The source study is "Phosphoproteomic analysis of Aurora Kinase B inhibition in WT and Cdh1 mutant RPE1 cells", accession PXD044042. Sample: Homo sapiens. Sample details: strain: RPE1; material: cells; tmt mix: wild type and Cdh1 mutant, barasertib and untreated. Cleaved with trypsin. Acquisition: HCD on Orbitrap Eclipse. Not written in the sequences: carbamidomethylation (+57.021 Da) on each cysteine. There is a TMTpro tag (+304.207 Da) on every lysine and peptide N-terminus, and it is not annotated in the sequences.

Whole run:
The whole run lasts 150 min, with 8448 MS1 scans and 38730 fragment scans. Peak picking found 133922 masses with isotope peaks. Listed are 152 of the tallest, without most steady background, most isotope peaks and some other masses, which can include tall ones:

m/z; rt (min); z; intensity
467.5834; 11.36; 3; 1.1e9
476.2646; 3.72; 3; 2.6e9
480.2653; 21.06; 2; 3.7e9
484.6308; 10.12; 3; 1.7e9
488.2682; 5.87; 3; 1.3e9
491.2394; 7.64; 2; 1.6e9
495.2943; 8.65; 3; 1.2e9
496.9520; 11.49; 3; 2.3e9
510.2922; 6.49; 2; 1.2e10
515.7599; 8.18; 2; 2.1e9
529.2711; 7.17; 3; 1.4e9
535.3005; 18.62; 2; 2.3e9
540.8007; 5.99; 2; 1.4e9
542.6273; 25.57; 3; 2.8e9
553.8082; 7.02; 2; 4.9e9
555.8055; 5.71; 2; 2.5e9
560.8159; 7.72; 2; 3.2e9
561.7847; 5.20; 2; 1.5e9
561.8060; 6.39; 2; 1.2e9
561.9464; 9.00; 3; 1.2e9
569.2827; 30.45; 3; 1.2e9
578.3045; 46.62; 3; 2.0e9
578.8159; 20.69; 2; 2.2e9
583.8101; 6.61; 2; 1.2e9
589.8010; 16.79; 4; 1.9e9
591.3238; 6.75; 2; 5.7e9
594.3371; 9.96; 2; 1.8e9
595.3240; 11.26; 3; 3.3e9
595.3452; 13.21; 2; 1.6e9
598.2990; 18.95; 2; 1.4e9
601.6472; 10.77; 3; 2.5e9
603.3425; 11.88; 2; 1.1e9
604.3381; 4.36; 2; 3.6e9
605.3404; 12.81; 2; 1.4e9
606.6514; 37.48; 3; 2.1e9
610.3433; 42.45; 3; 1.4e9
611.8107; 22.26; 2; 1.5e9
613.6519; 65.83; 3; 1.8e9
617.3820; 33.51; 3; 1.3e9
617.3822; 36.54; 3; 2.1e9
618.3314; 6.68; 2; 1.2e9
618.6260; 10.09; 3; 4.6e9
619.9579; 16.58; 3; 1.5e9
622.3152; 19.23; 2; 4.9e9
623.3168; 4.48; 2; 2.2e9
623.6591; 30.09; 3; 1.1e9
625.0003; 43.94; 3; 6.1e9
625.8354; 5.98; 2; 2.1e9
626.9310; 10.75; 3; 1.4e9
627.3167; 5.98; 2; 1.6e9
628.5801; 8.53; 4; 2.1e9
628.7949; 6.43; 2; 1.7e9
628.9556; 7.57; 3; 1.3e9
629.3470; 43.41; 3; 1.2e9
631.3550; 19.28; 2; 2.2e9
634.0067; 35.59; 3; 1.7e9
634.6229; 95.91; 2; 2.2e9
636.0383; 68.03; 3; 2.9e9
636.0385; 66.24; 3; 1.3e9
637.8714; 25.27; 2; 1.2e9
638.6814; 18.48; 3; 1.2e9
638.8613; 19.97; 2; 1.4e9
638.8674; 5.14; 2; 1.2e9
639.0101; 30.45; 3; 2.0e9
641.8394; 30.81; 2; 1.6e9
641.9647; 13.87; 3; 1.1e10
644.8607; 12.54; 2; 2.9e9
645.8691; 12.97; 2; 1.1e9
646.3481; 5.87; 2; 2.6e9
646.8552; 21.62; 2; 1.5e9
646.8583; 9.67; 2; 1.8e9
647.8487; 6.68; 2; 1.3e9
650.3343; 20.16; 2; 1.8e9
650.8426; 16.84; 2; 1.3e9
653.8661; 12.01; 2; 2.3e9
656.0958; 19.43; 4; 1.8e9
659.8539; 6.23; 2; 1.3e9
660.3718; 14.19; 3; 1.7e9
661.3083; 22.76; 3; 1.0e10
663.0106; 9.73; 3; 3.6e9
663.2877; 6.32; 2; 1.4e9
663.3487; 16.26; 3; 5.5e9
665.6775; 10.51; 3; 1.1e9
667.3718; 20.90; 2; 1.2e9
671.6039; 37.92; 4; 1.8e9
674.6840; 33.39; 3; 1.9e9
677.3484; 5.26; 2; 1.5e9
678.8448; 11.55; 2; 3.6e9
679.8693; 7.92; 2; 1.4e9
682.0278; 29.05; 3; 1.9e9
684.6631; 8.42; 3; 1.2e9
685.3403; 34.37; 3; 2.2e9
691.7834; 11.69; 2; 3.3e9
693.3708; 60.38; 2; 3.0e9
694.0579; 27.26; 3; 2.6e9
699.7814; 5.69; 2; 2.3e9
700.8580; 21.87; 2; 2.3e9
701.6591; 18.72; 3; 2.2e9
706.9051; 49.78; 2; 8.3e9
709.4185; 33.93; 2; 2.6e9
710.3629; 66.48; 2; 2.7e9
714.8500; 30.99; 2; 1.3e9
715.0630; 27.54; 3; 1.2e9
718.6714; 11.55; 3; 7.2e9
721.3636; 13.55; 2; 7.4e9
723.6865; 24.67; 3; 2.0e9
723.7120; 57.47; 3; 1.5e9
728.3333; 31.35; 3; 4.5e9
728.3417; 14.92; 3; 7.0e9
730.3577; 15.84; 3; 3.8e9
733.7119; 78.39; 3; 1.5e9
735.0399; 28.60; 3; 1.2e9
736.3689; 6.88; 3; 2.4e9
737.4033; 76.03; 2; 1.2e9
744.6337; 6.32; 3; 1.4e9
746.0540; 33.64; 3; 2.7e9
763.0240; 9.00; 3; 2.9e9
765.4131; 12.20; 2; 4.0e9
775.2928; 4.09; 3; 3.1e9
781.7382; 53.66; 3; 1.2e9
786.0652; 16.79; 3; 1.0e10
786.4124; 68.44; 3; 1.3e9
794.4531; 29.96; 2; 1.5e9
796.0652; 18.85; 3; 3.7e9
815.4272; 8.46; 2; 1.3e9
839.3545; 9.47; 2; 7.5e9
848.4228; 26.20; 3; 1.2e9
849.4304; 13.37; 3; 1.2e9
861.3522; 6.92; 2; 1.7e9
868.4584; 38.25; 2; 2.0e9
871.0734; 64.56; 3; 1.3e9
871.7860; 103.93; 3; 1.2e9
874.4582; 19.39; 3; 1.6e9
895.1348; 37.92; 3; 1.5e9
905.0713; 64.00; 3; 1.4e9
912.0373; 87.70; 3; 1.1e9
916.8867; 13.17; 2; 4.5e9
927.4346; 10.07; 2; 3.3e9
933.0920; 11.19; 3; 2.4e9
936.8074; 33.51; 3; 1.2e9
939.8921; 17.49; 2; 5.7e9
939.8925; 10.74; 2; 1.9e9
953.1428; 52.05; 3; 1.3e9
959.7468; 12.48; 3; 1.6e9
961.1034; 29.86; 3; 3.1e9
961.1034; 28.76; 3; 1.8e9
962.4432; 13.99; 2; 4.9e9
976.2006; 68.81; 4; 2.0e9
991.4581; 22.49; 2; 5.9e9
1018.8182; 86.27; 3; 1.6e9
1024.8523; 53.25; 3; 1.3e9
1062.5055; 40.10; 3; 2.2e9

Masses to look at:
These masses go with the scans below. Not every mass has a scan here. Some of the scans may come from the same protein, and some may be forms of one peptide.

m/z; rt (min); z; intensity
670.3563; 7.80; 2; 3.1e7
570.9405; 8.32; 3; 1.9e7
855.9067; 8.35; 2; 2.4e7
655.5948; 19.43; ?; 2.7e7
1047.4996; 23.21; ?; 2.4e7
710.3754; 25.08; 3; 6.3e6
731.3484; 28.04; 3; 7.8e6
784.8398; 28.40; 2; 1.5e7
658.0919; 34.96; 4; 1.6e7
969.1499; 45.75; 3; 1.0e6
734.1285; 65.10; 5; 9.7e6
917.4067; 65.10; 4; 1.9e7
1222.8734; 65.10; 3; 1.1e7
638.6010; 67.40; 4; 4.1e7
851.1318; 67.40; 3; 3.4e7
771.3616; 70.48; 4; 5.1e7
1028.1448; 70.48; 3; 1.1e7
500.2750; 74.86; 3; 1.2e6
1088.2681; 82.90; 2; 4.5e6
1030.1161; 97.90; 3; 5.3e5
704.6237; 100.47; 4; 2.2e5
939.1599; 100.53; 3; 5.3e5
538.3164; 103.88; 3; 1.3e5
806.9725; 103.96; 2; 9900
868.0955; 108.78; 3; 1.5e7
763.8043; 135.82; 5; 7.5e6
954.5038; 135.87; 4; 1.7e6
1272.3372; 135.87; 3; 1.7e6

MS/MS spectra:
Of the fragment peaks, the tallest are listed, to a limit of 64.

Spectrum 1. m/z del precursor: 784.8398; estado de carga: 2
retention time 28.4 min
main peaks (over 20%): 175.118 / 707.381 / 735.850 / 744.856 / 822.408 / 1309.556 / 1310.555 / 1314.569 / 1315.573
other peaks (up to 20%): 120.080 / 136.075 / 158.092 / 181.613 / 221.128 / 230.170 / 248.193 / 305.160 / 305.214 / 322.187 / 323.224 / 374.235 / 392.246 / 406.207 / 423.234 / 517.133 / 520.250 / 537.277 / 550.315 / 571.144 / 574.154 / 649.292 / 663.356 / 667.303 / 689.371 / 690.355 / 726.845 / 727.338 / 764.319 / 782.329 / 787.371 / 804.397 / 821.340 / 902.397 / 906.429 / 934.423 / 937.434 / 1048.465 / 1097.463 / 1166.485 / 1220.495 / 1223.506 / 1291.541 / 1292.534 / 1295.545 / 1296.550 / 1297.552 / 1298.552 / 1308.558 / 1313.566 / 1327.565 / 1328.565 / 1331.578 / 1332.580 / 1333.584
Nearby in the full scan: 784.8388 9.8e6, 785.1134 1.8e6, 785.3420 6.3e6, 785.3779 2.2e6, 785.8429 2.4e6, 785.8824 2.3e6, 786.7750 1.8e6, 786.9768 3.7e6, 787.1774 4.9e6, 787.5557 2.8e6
Peak assignments: 120.080: immonium F | 158.092: y1-NH3 | 175.118: y1 | 305.160: y2-NH3 | 305.214: whole tag | 322.187: y2 | 406.207: y3-NH3 | 423.234: y3 | 520.250: y4-NH3 | 537.277: y4 | 649.292: b3-H3PO4 | 689.371: y6-H2O | 690.355: y6-NH3 | 707.381: y6 | 735.850: p-H3PO4++ | 764.319: b4-H3PO4 | 804.397: y7-H2O | 821.340: b5-H3PO4 | 822.408: y7 | 934.423: b6-H3PO4 | 937.434: y8 | 1048.465: b7-H3PO4 | 1097.463: y9
Peptide matches: {"S(+79.97)CDDGLNTFR": 0.99}

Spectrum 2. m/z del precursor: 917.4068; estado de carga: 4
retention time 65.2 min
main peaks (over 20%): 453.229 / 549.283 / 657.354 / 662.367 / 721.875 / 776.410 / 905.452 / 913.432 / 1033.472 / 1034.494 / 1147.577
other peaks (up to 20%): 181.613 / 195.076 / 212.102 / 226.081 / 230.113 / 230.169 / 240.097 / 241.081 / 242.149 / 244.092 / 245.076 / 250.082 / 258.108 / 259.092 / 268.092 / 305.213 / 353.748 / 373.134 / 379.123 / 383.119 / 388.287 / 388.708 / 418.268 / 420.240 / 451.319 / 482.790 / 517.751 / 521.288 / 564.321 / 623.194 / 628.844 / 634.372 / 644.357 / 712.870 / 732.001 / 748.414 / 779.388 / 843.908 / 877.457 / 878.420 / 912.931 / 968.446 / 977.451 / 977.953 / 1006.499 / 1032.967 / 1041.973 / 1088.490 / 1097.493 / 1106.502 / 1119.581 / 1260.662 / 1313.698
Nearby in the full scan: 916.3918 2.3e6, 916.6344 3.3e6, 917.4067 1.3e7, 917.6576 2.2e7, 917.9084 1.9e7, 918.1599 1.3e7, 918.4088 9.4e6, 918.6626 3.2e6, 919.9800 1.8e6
Peak assignments: 226.081: int(NE-H2O) | 230.113: int(QE-CO) | 240.097: int(QE-H2O) | 241.081: int(EE-H2O) | 242.149: int(IQ) | 244.092: int(NE) | 245.076: int(ED) | 258.108: int(QE) | 259.092: int(EE) | 305.213: whole tag | 353.748: y3++ | 373.134: int(NEE) | 418.268: y4++ | 420.240: b1 | 451.319: y1 | 482.790: y5++ | 521.288: a2 | 549.283: b2 | 564.321: y6++ | 628.844: y7++ | 634.372: a3 | 644.357: b3-H2O | 657.354: y8++ | 662.367: b3 | 712.870: y9-H2O++ | 721.875: y9++ | 748.414: a4 | 776.410: b4 | 779.388: y10++ | 843.908: y11++ | 877.457: a5 | 878.420: y12-H3PO4++ | 905.452: b5 | 1006.499: a6 | 1034.494: b6 | 1119.581: a7 | 1147.577: b7 | 1260.662: b8 | 1313.698: y8
Peptide matches: {"DELNEELIQEES(+79.97)S(+79.97)EDEGEYEEVRK": 0.99}

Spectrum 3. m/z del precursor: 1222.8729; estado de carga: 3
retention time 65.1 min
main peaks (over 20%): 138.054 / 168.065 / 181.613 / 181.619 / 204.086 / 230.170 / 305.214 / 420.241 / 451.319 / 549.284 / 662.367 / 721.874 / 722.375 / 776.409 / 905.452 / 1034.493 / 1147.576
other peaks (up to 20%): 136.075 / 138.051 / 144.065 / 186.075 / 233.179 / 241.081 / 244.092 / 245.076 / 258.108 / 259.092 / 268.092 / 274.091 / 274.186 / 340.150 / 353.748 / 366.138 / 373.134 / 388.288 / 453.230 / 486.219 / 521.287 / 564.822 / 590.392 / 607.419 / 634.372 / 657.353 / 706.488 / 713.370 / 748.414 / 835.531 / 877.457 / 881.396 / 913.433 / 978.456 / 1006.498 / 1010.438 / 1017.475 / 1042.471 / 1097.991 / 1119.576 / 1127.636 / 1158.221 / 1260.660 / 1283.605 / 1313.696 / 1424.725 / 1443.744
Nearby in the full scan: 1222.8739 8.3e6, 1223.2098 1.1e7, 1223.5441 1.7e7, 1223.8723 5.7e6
The same neutral mass as scan 2, at another charge and at about the same time. The peaks in common include that scan's b6, b7, b8, y1, y3++, y8, y8++ and y9++.
Peak assignments: 136.075: immonium Y | 241.081: int(EE-H2O) | 244.092: int(NE) | 245.076: int(ED) | 258.108: int(QE) | 259.092: int(EE) | 305.214: whole tag | 353.748: y3++ | 373.134: int(NEE) | 420.241: b1 | 451.319: y1 | 486.219: int(ELNE) | 521.287: a2 | 549.284: b2 | 590.392: y2-NH3 | 607.419: y2 | 634.372: a3 | 657.353: y8++ | 662.367: b3 | 706.488: y3 | 721.874: y9++ | 722.375: y9++ isotope | 748.414: a4 | 776.409: b4 | 835.531: y4 | 877.457: a5 | 905.452: b5 | 1006.498: a6 | 1017.475: b6-NH3 | 1034.493: b6 | 1119.576: a7 | 1127.636: y6 | 1147.576: b7 | 1260.660: b8 | 1313.696: y8 | 1424.725: y9-H2O
Peptide matches: {"DELNEELIQEES(+79.97)S(+79.97)EDEGEYEEVRK": 0.99}

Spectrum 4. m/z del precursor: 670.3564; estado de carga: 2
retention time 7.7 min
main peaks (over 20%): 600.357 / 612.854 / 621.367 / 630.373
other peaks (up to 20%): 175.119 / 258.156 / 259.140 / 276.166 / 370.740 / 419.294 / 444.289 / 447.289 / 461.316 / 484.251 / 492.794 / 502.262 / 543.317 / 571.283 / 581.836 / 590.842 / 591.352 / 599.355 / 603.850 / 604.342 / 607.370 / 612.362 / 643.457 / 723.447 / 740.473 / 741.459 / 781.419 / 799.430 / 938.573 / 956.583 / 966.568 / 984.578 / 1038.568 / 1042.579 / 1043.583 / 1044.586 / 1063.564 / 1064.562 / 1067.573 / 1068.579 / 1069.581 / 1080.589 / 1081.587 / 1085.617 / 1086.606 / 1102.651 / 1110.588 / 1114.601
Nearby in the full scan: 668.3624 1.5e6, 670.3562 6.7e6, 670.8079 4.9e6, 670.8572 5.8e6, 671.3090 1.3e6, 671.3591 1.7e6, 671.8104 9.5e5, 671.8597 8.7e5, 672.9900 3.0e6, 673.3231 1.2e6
Peak assignments: 175.119: y1 | 258.156: y2-H2O | 259.140: y2-NH3 | 276.166: y2 | 370.740: b4-H3PO4++ | 461.316: b1 | 484.251: y4-H2O | 502.262: y4 | 571.283: y5-H3PO4 | 621.367: p-H3PO4++ | 643.457: a3 | 740.473: b4-H3PO4 | 781.419: y7-H3PO4 | 966.568: b6-H3PO4
Peptide matches: {"RPLS(+79.97)PETR": 0.99}

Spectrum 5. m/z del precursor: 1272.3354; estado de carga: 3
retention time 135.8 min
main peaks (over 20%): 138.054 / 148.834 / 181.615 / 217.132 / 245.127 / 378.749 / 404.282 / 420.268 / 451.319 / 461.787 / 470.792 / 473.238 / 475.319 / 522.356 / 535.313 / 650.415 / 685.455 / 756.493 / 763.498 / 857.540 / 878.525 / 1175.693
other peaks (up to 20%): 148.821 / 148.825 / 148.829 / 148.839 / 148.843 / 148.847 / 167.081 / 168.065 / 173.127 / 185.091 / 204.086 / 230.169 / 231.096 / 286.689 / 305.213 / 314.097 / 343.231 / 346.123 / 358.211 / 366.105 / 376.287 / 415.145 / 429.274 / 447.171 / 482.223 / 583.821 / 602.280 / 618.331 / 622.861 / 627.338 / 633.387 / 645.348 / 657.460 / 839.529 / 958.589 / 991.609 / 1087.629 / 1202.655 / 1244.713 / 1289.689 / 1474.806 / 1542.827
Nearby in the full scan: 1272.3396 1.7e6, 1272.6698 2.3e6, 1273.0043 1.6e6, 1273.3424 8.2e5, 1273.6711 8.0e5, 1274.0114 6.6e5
Peak assignments: 167.081: int(PS-H2O) | 185.091: int(PS) | 217.132: int(PF-CO) | 231.096: int(TE) | 245.127: int(PF) | 305.213: whole tag | 346.123: int(TED) | 358.211: int(IPF) | 366.105: int(PTS(+79.97)) | 376.287: a1 | 404.282: b1 | 447.171: int(TTED) | 451.319: y1 | 473.238: int(PFID) | 475.319: b2 | 522.356: y2 | 602.280: int(PFIDE) | 622.861: y9-H3PO4++ | 633.387: y3-NH3 | 650.415: y3 | 657.460: a4 | 685.455: b4 | 756.493: b5 | 763.498: y4 | 839.529: b6-H2O | 857.540: b6 | 878.525: y5 | 958.589: b7 | 991.609: y6 | 1087.629: b8 | 1175.693: y8 | 1202.655: b9 | 1244.713: y9-H3PO4 | 1289.689: b10 | 1542.827: b13-H2O
Peptide matches: {"VAPLATTEDSLASIPFIDEPTS(+79.97)PSIDLQAK": 0.98}

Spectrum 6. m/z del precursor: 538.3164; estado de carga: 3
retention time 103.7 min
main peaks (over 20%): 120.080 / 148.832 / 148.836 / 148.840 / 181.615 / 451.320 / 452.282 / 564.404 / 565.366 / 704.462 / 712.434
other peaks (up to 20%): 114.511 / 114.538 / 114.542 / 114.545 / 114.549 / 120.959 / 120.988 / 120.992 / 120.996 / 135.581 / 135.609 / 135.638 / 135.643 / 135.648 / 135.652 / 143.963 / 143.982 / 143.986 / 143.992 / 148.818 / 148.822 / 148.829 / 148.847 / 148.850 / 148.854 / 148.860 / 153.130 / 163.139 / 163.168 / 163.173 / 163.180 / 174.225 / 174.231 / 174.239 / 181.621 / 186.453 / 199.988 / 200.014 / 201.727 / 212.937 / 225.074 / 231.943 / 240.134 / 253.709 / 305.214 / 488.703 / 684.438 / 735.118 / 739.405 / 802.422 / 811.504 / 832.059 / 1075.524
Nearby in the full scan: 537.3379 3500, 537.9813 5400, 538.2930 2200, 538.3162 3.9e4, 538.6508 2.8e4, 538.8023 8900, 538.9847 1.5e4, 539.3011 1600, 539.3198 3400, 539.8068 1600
Peak assignments: 120.080: immonium F | 305.214: whole tag | 451.320: y1 | 452.282: b1 | 564.404: y2 | 565.366: b2 | 684.438: a3 | 704.462: y4-H3PO4 | 712.434: b3 | 811.504: b4
Peptide matches: {"FIFVGT(+79.97)LK": 0.99}

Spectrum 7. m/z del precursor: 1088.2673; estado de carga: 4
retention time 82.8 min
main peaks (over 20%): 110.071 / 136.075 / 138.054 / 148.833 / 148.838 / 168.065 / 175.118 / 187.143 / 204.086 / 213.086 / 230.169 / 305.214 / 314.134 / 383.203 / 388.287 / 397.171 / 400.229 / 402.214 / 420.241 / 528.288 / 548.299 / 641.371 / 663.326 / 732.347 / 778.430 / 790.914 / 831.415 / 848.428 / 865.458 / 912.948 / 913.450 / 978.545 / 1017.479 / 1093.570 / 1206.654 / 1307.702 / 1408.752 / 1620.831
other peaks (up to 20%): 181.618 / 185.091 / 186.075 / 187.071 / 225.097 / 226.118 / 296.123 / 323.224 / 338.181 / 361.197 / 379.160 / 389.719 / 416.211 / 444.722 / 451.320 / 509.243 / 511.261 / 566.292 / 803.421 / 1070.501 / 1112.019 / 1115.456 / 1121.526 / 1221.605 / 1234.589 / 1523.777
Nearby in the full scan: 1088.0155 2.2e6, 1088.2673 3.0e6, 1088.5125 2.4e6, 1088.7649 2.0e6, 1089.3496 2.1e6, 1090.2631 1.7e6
Peak assignments: 110.071: immonium H | 136.075: immonium Y | 175.118: y1 | 185.091: int(PD-CO) | 187.071: int(GE) | 213.086: int(PD) | 225.097: int(SH) | 226.118: int(QP) | 296.123: int(PDT-H2O) | 305.214: whole tag | 314.134: int(PDT) | 338.181: int(LSH) | 383.203: y3-NH3 | 389.719: y6++ | 400.229: y3 | 420.241: b1 | 511.261: y4-NH3 | 528.288: y4 | 548.299: b2 | 641.371: y5 | 663.326: b3 | 732.347: b4-H3PO4 | 778.430: y6 | 790.914: b9-H3PO4++ | 831.415: b5-H3PO4 | 848.428: y7-NH3 | 865.458: y7 | 912.948: b11-H3PO4++ | 913.450: b11-H3PO4++ isotope | 978.545: y8 | 1017.479: b7-H3PO4 | 1070.501: b14-H3PO4++ | 1093.570: y9 | 1115.456: b7 | 1206.654: y10 | 1234.589: b17-H3PO4++ | 1307.702: y11 | 1408.752: y12 | 1523.777: y13 | 1620.831: y14
Peptide matches: {"DQDS(+79.97)VGEMKDEGEETLNYPDTTIDLSHLQPQR via the M+1 peak": 0.99}

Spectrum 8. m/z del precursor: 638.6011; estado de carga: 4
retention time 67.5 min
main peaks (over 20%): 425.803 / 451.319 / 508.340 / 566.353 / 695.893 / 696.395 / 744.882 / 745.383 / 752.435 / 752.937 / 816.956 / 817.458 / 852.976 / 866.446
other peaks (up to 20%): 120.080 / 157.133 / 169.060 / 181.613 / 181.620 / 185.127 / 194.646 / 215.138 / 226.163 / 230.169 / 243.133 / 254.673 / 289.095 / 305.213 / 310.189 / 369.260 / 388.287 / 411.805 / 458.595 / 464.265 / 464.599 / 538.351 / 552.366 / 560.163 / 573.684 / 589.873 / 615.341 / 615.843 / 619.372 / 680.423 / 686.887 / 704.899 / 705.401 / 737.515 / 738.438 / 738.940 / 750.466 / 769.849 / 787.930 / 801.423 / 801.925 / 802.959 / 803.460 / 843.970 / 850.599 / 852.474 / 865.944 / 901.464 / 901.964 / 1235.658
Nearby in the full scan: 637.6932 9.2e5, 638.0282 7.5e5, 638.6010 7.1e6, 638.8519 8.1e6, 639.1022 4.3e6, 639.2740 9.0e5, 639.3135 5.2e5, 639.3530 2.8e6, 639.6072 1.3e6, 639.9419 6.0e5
Peak assignments: 157.133: int(AL-CO) | 185.127: int(AL) | 215.138: int(LE-CO) | 226.163: y1++ | 243.133: int(LE) | 254.673: y2++ | 305.213: whole tag | 310.189: y3-H2O++ | 369.260: b1++ | 425.803: b2++ | 451.319: y1 | 508.340: y2 | 566.353: b5-H3PO4++ | 615.341: b5++ | 615.843: b5++ isotope | 619.372: y3-H2O | 695.893: b8-H3PO4++ | 696.395: b8-H3PO4++ isotope | 737.515: b1 | 744.882: b8++ | 745.383: b8++ isotope | 750.466: y4 | 752.435: b9-H3PO4++ | 752.937: b9-H3PO4++ isotope | 801.423: b9++ | 816.956: b10-H3PO4++ | 817.458: b10-H3PO4++ isotope | 850.599: b2 | 852.474: b11-H3PO4++ | 852.976: b11-H3PO4++ isotope | 865.944: b10++ | 866.446: b10++ isotope | 901.464: b11++ | 901.964: b11++ isotope
Peptide matches: {"KLPS(+79.97)DSGDLEALEGK": 0.98}

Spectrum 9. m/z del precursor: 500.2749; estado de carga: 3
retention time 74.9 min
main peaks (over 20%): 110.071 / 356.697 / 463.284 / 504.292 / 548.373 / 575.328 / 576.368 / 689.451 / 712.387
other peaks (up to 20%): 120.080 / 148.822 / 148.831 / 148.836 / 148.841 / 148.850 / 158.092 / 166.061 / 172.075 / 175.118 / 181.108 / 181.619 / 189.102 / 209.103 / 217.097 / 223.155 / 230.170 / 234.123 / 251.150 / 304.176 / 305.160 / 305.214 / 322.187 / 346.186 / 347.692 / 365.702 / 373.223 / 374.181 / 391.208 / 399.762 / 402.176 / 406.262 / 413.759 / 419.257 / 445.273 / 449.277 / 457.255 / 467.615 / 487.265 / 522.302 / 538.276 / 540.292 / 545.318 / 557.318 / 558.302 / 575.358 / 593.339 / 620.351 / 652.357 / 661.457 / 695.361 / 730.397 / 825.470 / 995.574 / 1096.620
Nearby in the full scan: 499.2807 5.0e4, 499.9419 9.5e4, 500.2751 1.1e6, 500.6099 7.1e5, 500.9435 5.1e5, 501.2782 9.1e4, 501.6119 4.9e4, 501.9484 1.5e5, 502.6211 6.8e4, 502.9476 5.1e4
Peak assignments: 110.071: immonium H | 120.080: immonium F | 158.092: y1-NH3 | 175.118: y1 | 181.108: int(HA-CO) | 209.103: int(HA) | 223.155: int(LH-CO) | 251.150: int(LH) | 304.176: y2-H2O | 305.160: y2-NH3 | 305.214: whole tag | 322.187: y2 | 356.697: y6-H3PO4++ | 391.208: y3-H3PO4 | 406.262: b1 | 413.759: b5++ | 445.273: b2-H2O | 449.277: b6++ | 463.284: b2 | 467.615: p-H3PO4+++ | 504.292: y4-H3PO4 | 538.276: y9-H2O++ | 548.373: a3 | 575.328: y5-H3PO4 | 576.368: b3 | 661.457: a4 | 689.451: b4 | 712.387: y6-H3PO4 | 825.470: y7-H3PO4 | 995.574: y9-H3PO4
Peptide matches: {"TGLLHALS(+79.97)FR": 0.99}

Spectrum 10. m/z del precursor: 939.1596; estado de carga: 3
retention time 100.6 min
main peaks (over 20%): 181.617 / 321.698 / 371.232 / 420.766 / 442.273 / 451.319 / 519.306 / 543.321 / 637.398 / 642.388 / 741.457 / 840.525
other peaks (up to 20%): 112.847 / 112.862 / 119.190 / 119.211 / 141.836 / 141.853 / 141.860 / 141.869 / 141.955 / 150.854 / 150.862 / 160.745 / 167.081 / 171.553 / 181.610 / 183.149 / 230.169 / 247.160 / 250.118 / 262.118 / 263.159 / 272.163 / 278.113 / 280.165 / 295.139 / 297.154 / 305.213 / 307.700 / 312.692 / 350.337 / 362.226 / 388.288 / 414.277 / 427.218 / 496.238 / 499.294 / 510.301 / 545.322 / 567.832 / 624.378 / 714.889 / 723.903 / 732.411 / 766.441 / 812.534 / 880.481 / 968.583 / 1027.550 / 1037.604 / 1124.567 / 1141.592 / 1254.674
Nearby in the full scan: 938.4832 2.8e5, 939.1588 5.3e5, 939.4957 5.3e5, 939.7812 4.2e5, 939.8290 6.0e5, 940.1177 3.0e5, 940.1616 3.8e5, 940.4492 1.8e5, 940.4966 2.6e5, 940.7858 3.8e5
Peak assignments: 262.118: int(NF) | 263.159: b2-H2O++ | 272.163: b2++ | 305.213: whole tag | 312.692: b3-H2O++ | 321.698: b3++ | 362.226: b4-H2O++ | 371.232: b4++ | 414.277: a1 | 420.766: b5++ | 427.218: int(PLTD) | 442.273: b1 | 451.319: y1 | 519.306: b7-H3PO4++ | 543.321: b2 | 567.832: b8-H3PO4++ | 624.378: b3-H2O | 637.398: y2 | 642.388: b3 | 732.411: b11-H3PO4++ | 741.457: b4 | 766.441: y3 | 812.534: a5 | 840.525: b5 | 880.481: y4 | 968.583: b6 | 1027.550: y5 | 1037.604: b7-H3PO4 | 1124.567: y6-NH3 | 1141.592: y6 | 1254.674: y7
Peptide matches: {"HTVVVQS(+79.97)PLTDLNFNEWK": 0.99}

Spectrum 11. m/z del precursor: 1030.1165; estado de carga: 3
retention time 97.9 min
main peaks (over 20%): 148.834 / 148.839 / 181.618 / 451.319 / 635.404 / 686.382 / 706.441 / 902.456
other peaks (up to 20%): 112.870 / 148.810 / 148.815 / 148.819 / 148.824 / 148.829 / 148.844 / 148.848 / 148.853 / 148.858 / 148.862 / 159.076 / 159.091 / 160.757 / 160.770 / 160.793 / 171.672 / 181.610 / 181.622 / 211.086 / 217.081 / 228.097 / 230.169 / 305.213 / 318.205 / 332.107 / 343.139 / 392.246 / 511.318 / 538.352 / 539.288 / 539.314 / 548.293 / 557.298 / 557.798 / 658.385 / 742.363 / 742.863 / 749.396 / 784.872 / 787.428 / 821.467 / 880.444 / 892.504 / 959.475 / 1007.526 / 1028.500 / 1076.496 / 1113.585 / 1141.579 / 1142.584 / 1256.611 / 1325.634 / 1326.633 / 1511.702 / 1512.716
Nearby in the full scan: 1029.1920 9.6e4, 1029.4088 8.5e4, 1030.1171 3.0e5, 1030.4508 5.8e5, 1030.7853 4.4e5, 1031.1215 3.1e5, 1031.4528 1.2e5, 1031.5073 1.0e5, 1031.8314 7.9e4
Peak assignments: 159.076: int(GT) | 159.091: immonium W | 217.081: int(TD) | 305.213: whole tag | 318.205: y3++ | 332.107: int(SED) | 392.246: b1 | 451.319: y1 | 511.318: a2 | 538.352: y2 | 539.314: b2 | 635.404: y3 | 658.385: a3 | 686.382: b3 | 706.441: y4 | 787.428: b4 | 821.467: y5 | 892.504: y6 | 902.456: b5 | 959.475: b6 | 1007.526: y7 | 1028.500: b7-H3PO4 | 1141.579: b8-H3PO4 | 1142.584: b8-H3PO4 isotope | 1256.611: b9-H3PO4
Peptide matches: {"SFFTDGS(+79.97)LDS(+79.97)WGTSEDADAPSK": 0.45, "SFFTDGS(+79.97)LDSWGTS(+79.97)EDADAPSK": 0.25, "SFFTDGS(+79.97)LDSWGT(+79.97)SEDADAPSK": 0.20}

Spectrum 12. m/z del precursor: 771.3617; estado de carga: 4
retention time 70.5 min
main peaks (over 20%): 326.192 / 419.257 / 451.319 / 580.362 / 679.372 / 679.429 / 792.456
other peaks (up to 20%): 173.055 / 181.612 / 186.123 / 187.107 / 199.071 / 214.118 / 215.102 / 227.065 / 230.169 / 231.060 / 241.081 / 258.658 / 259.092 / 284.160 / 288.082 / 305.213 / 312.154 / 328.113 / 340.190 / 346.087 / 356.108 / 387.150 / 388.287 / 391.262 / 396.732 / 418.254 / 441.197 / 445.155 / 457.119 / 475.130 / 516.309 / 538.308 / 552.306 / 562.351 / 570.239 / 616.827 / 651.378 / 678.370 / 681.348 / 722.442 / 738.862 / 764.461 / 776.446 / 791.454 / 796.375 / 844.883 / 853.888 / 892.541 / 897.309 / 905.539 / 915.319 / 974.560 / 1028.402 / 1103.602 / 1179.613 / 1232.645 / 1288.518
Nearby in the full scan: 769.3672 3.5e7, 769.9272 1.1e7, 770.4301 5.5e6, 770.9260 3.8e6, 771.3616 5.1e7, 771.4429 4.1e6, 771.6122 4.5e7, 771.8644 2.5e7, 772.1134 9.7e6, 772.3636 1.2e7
Peak assignments: 173.055: int(DG) | 186.123: int(VN-CO) | 187.107: int(DV-CO) | 214.118: int(VN) | 215.102: int(DV) | 231.060: int(DD) | 241.081: int(EE-H2O) | 259.092: int(EE) | 288.082: int(DGD) | 305.213: whole tag | 346.087: int(DDD) | 387.150: int(DVDG) | 391.262: a1 | 419.257: b1 | 445.155: int(DDDV) | 451.319: y1 | 475.130: int(EDDD) | 516.309: b2 | 562.351: y2-H2O | 580.362: y2 | 651.378: a3 | 679.372: b3 | 679.429: y3 | 764.461: a4 | 776.446: y4-NH3 | 792.456: b4 | 892.541: y5 | 905.539: b5 | 974.560: b6-H3PO4 | 1103.602: b7-H3PO4 | 1179.613: y8 | 1232.645: b8-H3PO4
Peptide matches: {"NPYLLS(+79.97)EEEDDDVDGDVNVEK": 0.99}

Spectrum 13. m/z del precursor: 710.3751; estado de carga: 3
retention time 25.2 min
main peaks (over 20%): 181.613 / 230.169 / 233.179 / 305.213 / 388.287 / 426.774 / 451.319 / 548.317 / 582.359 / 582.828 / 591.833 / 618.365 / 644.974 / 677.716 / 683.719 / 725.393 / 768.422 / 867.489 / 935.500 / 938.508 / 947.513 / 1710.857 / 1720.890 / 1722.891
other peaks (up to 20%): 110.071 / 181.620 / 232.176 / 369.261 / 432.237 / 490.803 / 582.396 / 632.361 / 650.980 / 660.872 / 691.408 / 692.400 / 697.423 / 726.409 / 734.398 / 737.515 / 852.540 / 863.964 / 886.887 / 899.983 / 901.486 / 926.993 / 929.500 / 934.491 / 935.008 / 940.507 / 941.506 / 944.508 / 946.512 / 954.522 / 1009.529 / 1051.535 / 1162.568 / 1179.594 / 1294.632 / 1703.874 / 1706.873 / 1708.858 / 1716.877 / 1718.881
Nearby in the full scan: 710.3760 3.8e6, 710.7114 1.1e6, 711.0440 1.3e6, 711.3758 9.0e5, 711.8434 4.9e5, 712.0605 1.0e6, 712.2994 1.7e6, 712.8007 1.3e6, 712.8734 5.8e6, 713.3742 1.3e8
Peak assignments: 305.213: whole tag | 369.261: b1++ | 426.774: b2++ | 451.319: y1 | 490.803: b3++ | 548.317: b4++ | 582.359: y2 | 582.828: b5-H3PO4++ | 632.361: b6-H3PO4++ | 660.872: b7-H3PO4++ | 677.716: p-H3PO4+++ | 725.393: b8-H3PO4++ | 737.515: b1 | 768.422: y4 | 852.540: b2 | 867.489: y5 | 1051.535: y7-H3PO4 | 1179.594: y8-H3PO4 | 1294.632: y9-H3PO4
Peptide matches: {"KDQDS(+79.97)VGEMK": 0.99}

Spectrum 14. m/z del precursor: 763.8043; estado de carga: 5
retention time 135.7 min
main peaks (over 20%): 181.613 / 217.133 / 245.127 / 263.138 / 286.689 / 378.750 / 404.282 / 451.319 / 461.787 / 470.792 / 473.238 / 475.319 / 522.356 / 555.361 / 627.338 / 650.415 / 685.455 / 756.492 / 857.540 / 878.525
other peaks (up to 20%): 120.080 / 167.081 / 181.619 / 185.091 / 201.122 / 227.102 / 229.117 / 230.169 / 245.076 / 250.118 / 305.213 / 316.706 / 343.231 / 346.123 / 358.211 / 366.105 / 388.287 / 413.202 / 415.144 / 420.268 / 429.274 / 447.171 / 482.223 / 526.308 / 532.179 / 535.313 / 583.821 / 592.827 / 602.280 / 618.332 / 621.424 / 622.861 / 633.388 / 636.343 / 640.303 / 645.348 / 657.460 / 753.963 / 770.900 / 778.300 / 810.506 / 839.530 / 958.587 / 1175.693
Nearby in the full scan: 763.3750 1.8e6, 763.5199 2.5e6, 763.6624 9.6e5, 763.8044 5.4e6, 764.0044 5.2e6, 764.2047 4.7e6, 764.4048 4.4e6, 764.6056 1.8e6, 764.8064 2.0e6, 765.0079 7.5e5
The same neutral mass as scan 5, at another charge and at about the same time. Recurring here: scan 5's b5, b6, b7, y1, y2, y3, y5 and y8.
Peak assignments: 120.080: immonium F | 167.081: int(PS-H2O) | 185.091: int(PS) | 201.122: int(SL) | 217.133: int(PF-CO) | 227.102: int(EP) | 229.117: int(ID) | 245.076: int(ED) | 245.127: int(PF) | 305.213: whole tag | 346.123: int(TED) | 358.211: int(IPF) | 366.105: int(PTS(+79.97)) | 404.282: b1 | 413.202: int(PSID) | 447.171: int(TTED) | 451.319: y1 | 473.238: int(PFID) | 475.319: b2 | 522.356: y2 | 602.280: int(PFIDE) | 622.861: y9-H3PO4++ | 633.388: y3-NH3 | 650.415: y3 | 657.460: a4 | 685.455: b4 | 756.492: b5 | 770.900: y11++ | 839.530: b6-H2O | 857.540: b6 | 878.525: y5 | 958.587: b7 | 1175.693: y8
Peptide matches: {"VAPLATTEDSLASIPFIDEPTS(+79.97)PSIDLQAK": 0.75, "VAPLATT(+79.97)EDSLASIPFIDEPTSPSIDLQAK": 0.05, "other": 0.20}

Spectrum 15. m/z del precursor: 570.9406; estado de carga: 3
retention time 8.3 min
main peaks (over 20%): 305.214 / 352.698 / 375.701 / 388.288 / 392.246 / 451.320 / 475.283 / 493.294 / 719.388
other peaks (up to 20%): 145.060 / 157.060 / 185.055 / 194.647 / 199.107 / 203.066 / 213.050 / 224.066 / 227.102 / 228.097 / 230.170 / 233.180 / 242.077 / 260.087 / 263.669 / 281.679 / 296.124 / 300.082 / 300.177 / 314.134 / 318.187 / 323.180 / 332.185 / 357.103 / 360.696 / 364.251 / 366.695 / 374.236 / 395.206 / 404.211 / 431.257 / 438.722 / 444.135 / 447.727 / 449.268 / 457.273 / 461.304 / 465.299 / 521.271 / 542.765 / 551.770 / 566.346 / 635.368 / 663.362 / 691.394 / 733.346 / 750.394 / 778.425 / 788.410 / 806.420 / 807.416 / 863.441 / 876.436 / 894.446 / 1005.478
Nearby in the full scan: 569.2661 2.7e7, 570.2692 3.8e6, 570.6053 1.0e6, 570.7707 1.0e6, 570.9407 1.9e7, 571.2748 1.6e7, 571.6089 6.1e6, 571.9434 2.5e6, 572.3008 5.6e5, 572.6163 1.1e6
Peak assignments: 145.060: int(SG) | 199.107: int(TP) | 227.102: int(PE) | 242.077: int(SGD-H2O) | 260.087: int(SGD) | 296.124: int(PES-H2O) | 305.214: whole tag | 314.134: int(PES) | 318.187: y3-H3PO4++ | 364.251: a1 | 375.701: y4-H3PO4++ | 392.246: b1 | 404.211: y5-H3PO4++ | 447.727: y6-H3PO4++ | 451.320: y1 | 465.299: a2 | 475.283: b2-H2O | 493.294: b2 | 566.346: y2 | 635.368: y3-H3PO4 | 691.394: a4 | 719.388: b4 | 733.346: y3 | 750.394: y4-H3PO4 | 778.425: a5 | 788.410: b5-H2O | 806.420: b5 | 807.416: y5-H3PO4 | 863.441: b6 | 894.446: y6-H3PO4
Peptide matches: {"STPESGDS(+79.97)DK": 0.99}

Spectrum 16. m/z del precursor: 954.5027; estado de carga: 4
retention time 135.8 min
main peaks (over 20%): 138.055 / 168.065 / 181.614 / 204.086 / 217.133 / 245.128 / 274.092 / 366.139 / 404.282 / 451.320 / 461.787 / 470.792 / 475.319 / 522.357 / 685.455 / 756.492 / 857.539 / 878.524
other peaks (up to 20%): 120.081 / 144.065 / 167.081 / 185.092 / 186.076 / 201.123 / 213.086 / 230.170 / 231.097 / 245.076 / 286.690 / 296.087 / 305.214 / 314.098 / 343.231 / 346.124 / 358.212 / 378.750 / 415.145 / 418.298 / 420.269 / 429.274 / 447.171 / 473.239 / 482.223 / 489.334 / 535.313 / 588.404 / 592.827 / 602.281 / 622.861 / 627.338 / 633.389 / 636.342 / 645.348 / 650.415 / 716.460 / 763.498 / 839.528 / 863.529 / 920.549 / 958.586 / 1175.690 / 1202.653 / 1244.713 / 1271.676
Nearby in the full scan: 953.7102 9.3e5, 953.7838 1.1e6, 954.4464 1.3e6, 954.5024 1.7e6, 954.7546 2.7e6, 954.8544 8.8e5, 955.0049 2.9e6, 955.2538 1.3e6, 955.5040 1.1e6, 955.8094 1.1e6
The same neutral mass as scan 5, in a different charge state and at about the same time. Recurring here: scan 5's b7, b9, y1, y2, y3, y4, y5 and y8.
Peak assignments: 120.081: immonium F | 305.214: whole tag | 346.124: int(TED) | 358.212: int(IPF) | 404.282: b1 | 447.171: int(TTED) | 451.320: y1 | 473.239: int(PFID) | 475.319: b2 | 522.357: y2 | 602.281: int(PFIDE) | 622.861: y9-H3PO4++ | 633.389: y3-NH3 | 650.415: y3 | 685.455: b4 | 756.492: b5 | 763.498: y4 | 839.528: b6-H2O | 857.539: b6 | 878.524: y5 | 958.586: b7 | 1175.690: y8 | 1202.653: b9 | 1244.713: y9-H3PO4 | 1271.676: b10-H2O
Peptide matches: {"VAPLATTEDSLASIPFIDEPTS(+79.97)PSIDLQAK": 0.60, "VAPLATT(+79.97)EDSLASIPFIDEPTSPSIDLQAK": 0.10, "VAPLATTEDS(+79.97)LASIPFIDEPTSPSIDLQAK": 0.10, "other": 0.20}

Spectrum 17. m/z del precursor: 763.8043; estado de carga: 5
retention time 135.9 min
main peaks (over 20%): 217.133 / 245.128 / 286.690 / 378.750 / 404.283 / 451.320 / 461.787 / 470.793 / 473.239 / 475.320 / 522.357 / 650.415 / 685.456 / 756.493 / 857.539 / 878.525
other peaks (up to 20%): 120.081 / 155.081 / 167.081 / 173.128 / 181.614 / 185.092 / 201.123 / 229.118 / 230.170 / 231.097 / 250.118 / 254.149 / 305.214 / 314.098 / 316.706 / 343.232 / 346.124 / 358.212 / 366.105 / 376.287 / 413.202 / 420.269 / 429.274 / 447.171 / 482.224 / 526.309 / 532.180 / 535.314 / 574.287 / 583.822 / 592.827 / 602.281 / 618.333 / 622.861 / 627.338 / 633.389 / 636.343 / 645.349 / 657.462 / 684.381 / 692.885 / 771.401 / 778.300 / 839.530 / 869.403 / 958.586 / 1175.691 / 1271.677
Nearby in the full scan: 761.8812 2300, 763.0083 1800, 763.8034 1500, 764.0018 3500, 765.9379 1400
Same neutral mass as scan 5, at another charge and at about the same time. A modification may sit on another residue here, which would move the fragments between the two sites. Shared peaks include scan 5's b4, b5, b6, y1, y2, y3, y5 and y8.
Peak assignments: 120.081: immonium F | 167.081: int(SP-H2O) | 173.128: int(SL-CO) | 185.092: int(SP) | 201.123: int(SL) | 217.133: int(PF-CO) | 229.118: int(ID) | 245.128: int(PF) | 305.214: whole tag | 358.212: int(IPF) | 376.287: a1 | 404.283: b1 | 413.202: int(PSID) | 451.320: y1 | 473.239: int(PFID) | 475.320: b2 | 522.357: y2 | 602.281: int(PFIDE) | 622.861: y9-H2O++ | 633.389: y3-NH3 | 650.415: y3 | 657.462: a4 | 685.456: b4 | 756.493: b5 | 839.530: b6-H2O | 857.539: b6 | 878.525: y5 | 1175.691: y8 | 1271.677: b10-H3PO4
Peptide matches: {"VAPLATT(+79.97)EDSLASIPFIDEPTSPSIDLQAK": 0.75, "VAPLATTEDS(+79.97)LASIPFIDEPTSPSIDLQAK": 0.10, "other": 0.15}

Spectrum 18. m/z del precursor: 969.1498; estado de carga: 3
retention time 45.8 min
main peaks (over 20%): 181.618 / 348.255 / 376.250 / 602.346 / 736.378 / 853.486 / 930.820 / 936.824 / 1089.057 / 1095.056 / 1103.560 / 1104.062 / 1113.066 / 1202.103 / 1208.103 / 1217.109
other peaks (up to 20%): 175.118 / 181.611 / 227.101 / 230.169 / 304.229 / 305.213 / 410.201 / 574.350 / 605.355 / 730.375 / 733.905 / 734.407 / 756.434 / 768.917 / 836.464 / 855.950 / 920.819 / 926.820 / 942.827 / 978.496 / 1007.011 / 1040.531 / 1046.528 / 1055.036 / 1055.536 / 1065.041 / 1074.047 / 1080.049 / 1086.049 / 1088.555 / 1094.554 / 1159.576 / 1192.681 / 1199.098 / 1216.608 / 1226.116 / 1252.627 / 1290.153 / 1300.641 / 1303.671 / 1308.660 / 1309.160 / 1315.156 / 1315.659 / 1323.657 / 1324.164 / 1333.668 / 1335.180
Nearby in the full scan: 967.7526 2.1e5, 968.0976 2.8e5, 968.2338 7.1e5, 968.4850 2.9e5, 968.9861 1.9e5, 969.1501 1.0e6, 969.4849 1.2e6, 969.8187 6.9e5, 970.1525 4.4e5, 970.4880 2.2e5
Peak assignments: 175.118: y1 | 305.213: whole tag | 348.255: a1 | 376.250: b1 | 574.350: a3 | 602.346: b3 | 605.355: y12++ | 733.905: y14++ | 734.407: y14++ isotope | 756.434: y8 | 836.464: y9-NH3 | 1055.036: y22-H3PO4++ | 1103.560: y23-H3PO4++ | 1192.681: y12-NH3 | 1216.608: y25-H3PO4++
Peptide matches: {"APEPPGS(+79.97)ASSSSQESLRPPAAALASR": 0.65, "APEPPGSAS(+79.97)SSSQESLRPPAAALASR": 0.10, "APEPPGSASS(+79.97)SSQESLRPPAAALASR": 0.05, "APEPPGSASSSS(+79.97)QESLRPPAAALASR": 0.05, "other": 0.15}

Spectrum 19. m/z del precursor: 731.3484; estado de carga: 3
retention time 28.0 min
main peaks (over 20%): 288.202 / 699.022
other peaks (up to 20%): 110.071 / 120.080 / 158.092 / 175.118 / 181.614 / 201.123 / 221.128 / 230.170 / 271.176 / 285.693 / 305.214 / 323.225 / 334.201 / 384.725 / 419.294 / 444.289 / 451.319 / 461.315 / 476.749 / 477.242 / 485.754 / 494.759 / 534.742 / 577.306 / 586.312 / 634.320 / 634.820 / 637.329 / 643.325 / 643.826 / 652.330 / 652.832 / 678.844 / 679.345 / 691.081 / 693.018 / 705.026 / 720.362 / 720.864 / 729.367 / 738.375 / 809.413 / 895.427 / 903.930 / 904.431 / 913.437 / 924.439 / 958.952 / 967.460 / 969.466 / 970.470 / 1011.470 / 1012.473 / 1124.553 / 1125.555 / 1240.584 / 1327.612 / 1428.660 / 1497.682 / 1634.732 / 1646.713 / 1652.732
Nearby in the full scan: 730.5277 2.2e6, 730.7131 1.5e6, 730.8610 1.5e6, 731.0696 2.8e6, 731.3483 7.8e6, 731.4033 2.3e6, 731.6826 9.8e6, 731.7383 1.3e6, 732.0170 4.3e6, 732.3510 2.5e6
Peak assignments: 110.071: immonium H | 120.080: immonium F | 158.092: y1-NH3 | 175.118: y1 | 201.123: int(LS) | 271.176: y2-NH3 | 288.202: y2 | 305.214: whole tag | 334.201: b3-H3PO4++ | 384.725: b4-H3PO4++ | 461.315: b1 | 485.754: b6-H3PO4++ | 534.742: b6++ | 637.329: y5 | 643.325: b9-H3PO4++ | 643.826: b9-H3PO4++ isotope | 678.844: b10-H3PO4++ | 720.362: y6-H2O | 729.367: b11-H3PO4++ | 738.375: y6 | 809.413: y7 | 903.930: b14-H3PO4++ | 924.439: y8 | 1011.470: y9 | 1012.473: y9 isotope | 1124.553: y10 | 1125.555: y10 isotope
Peptide matches: {"RHS(+79.97)TSDLSDATFSDIR": 0.95}

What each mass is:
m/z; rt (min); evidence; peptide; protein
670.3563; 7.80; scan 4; RPLS(+79.97)PETR; ARHGAP23
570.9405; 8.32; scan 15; STPESGDS(+79.97)DK; OTUD7B
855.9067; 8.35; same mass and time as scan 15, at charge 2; STPESGDS(+79.97)DK; OTUD7B
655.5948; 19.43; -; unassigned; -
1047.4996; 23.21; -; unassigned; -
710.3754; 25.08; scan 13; KDQDS(+79.97)VGEMK; NEMF
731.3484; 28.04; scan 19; RHS(+79.97)TSDLSDATFSDIR; ARHGAP23
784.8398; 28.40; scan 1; S(+79.97)CDDGLNTFR; ARHGAP23
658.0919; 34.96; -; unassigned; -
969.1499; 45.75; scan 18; APEPPGS(+79.97)ASSSSQESLRPPAAALASR (site uncertain); ARHGAP23
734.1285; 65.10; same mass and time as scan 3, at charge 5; DELNEELIQEES(+79.97)S(+79.97)EDEGEYEEVRK; NEMF
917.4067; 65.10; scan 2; DELNEELIQEES(+79.97)S(+79.97)EDEGEYEEVRK; NEMF
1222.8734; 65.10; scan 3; DELNEELIQEES(+79.97)S(+79.97)EDEGEYEEVRK; NEMF
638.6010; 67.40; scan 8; KLPS(+79.97)DSGDLEALEGK; NEMF
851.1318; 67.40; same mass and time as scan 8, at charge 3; KLPS(+79.97)DSGDLEALEGK; NEMF
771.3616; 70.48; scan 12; NPYLLS(+79.97)EEEDDDVDGDVNVEK; NEMF
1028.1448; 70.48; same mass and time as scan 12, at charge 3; NPYLLS(+79.97)EEEDDDVDGDVNVEK; NEMF
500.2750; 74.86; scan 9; TGLLHALS(+79.97)FR; ARHGAP23
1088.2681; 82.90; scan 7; DQDS(+79.97)VGEMKDEGEETLNYPDTTIDLSHLQPQR via the M+1 peak; NEMF
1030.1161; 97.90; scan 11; SFFTDGS(+79.97)LDS(+79.97)WGTSEDADAPSK (site uncertain); ARHGAP23
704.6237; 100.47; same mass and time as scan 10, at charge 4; HTVVVQS(+79.97)PLTDLNFNEWK; ARHGAP23
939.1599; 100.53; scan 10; HTVVVQS(+79.97)PLTDLNFNEWK; ARHGAP23
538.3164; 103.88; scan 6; FIFVGT(+79.97)LK; OTUD7B
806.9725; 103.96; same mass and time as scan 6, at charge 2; FIFVGT(+79.97)LK; OTUD7B
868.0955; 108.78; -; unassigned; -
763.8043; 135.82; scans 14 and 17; VAPLATTEDSLASIPFIDEPTS(+79.97)PSIDLQAK (site uncertain); ARHGAP23
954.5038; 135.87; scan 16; VAPLATTEDSLASIPFIDEPTS(+79.97)PSIDLQAK (site uncertain); ARHGAP23
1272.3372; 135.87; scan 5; VAPLATTEDSLASIPFIDEPTS(+79.97)PSIDLQAK; ARHGAP23

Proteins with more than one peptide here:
- Scans 1, 4, 5, 9, 10, 11, 14, 16, 17, 18 and 19: 8 peptides of Rho GTPase-activating protein 23 (ARHGAP23, Q9P227). These scans cover residues 430-439, 533-562, 623-632, 653-690, 1340-1365, 1390-1397 and 1406-1423 of its 1491 residues.
- Scans 2, 3, 7, 8, 12 and 13: 5 peptides of Ribosome quality control complex subunit NEMF (NEMF, O60524). These scans cover residues 412-432, 736-791 and 828-842 of its 1076 residues.
- Scans 6 and 15: 2 peptides of OTU domain-containing protein 7B (OTUD7B, Q6GQQ9). These scans cover residues 460-469 and 609-616 of its 843 residues.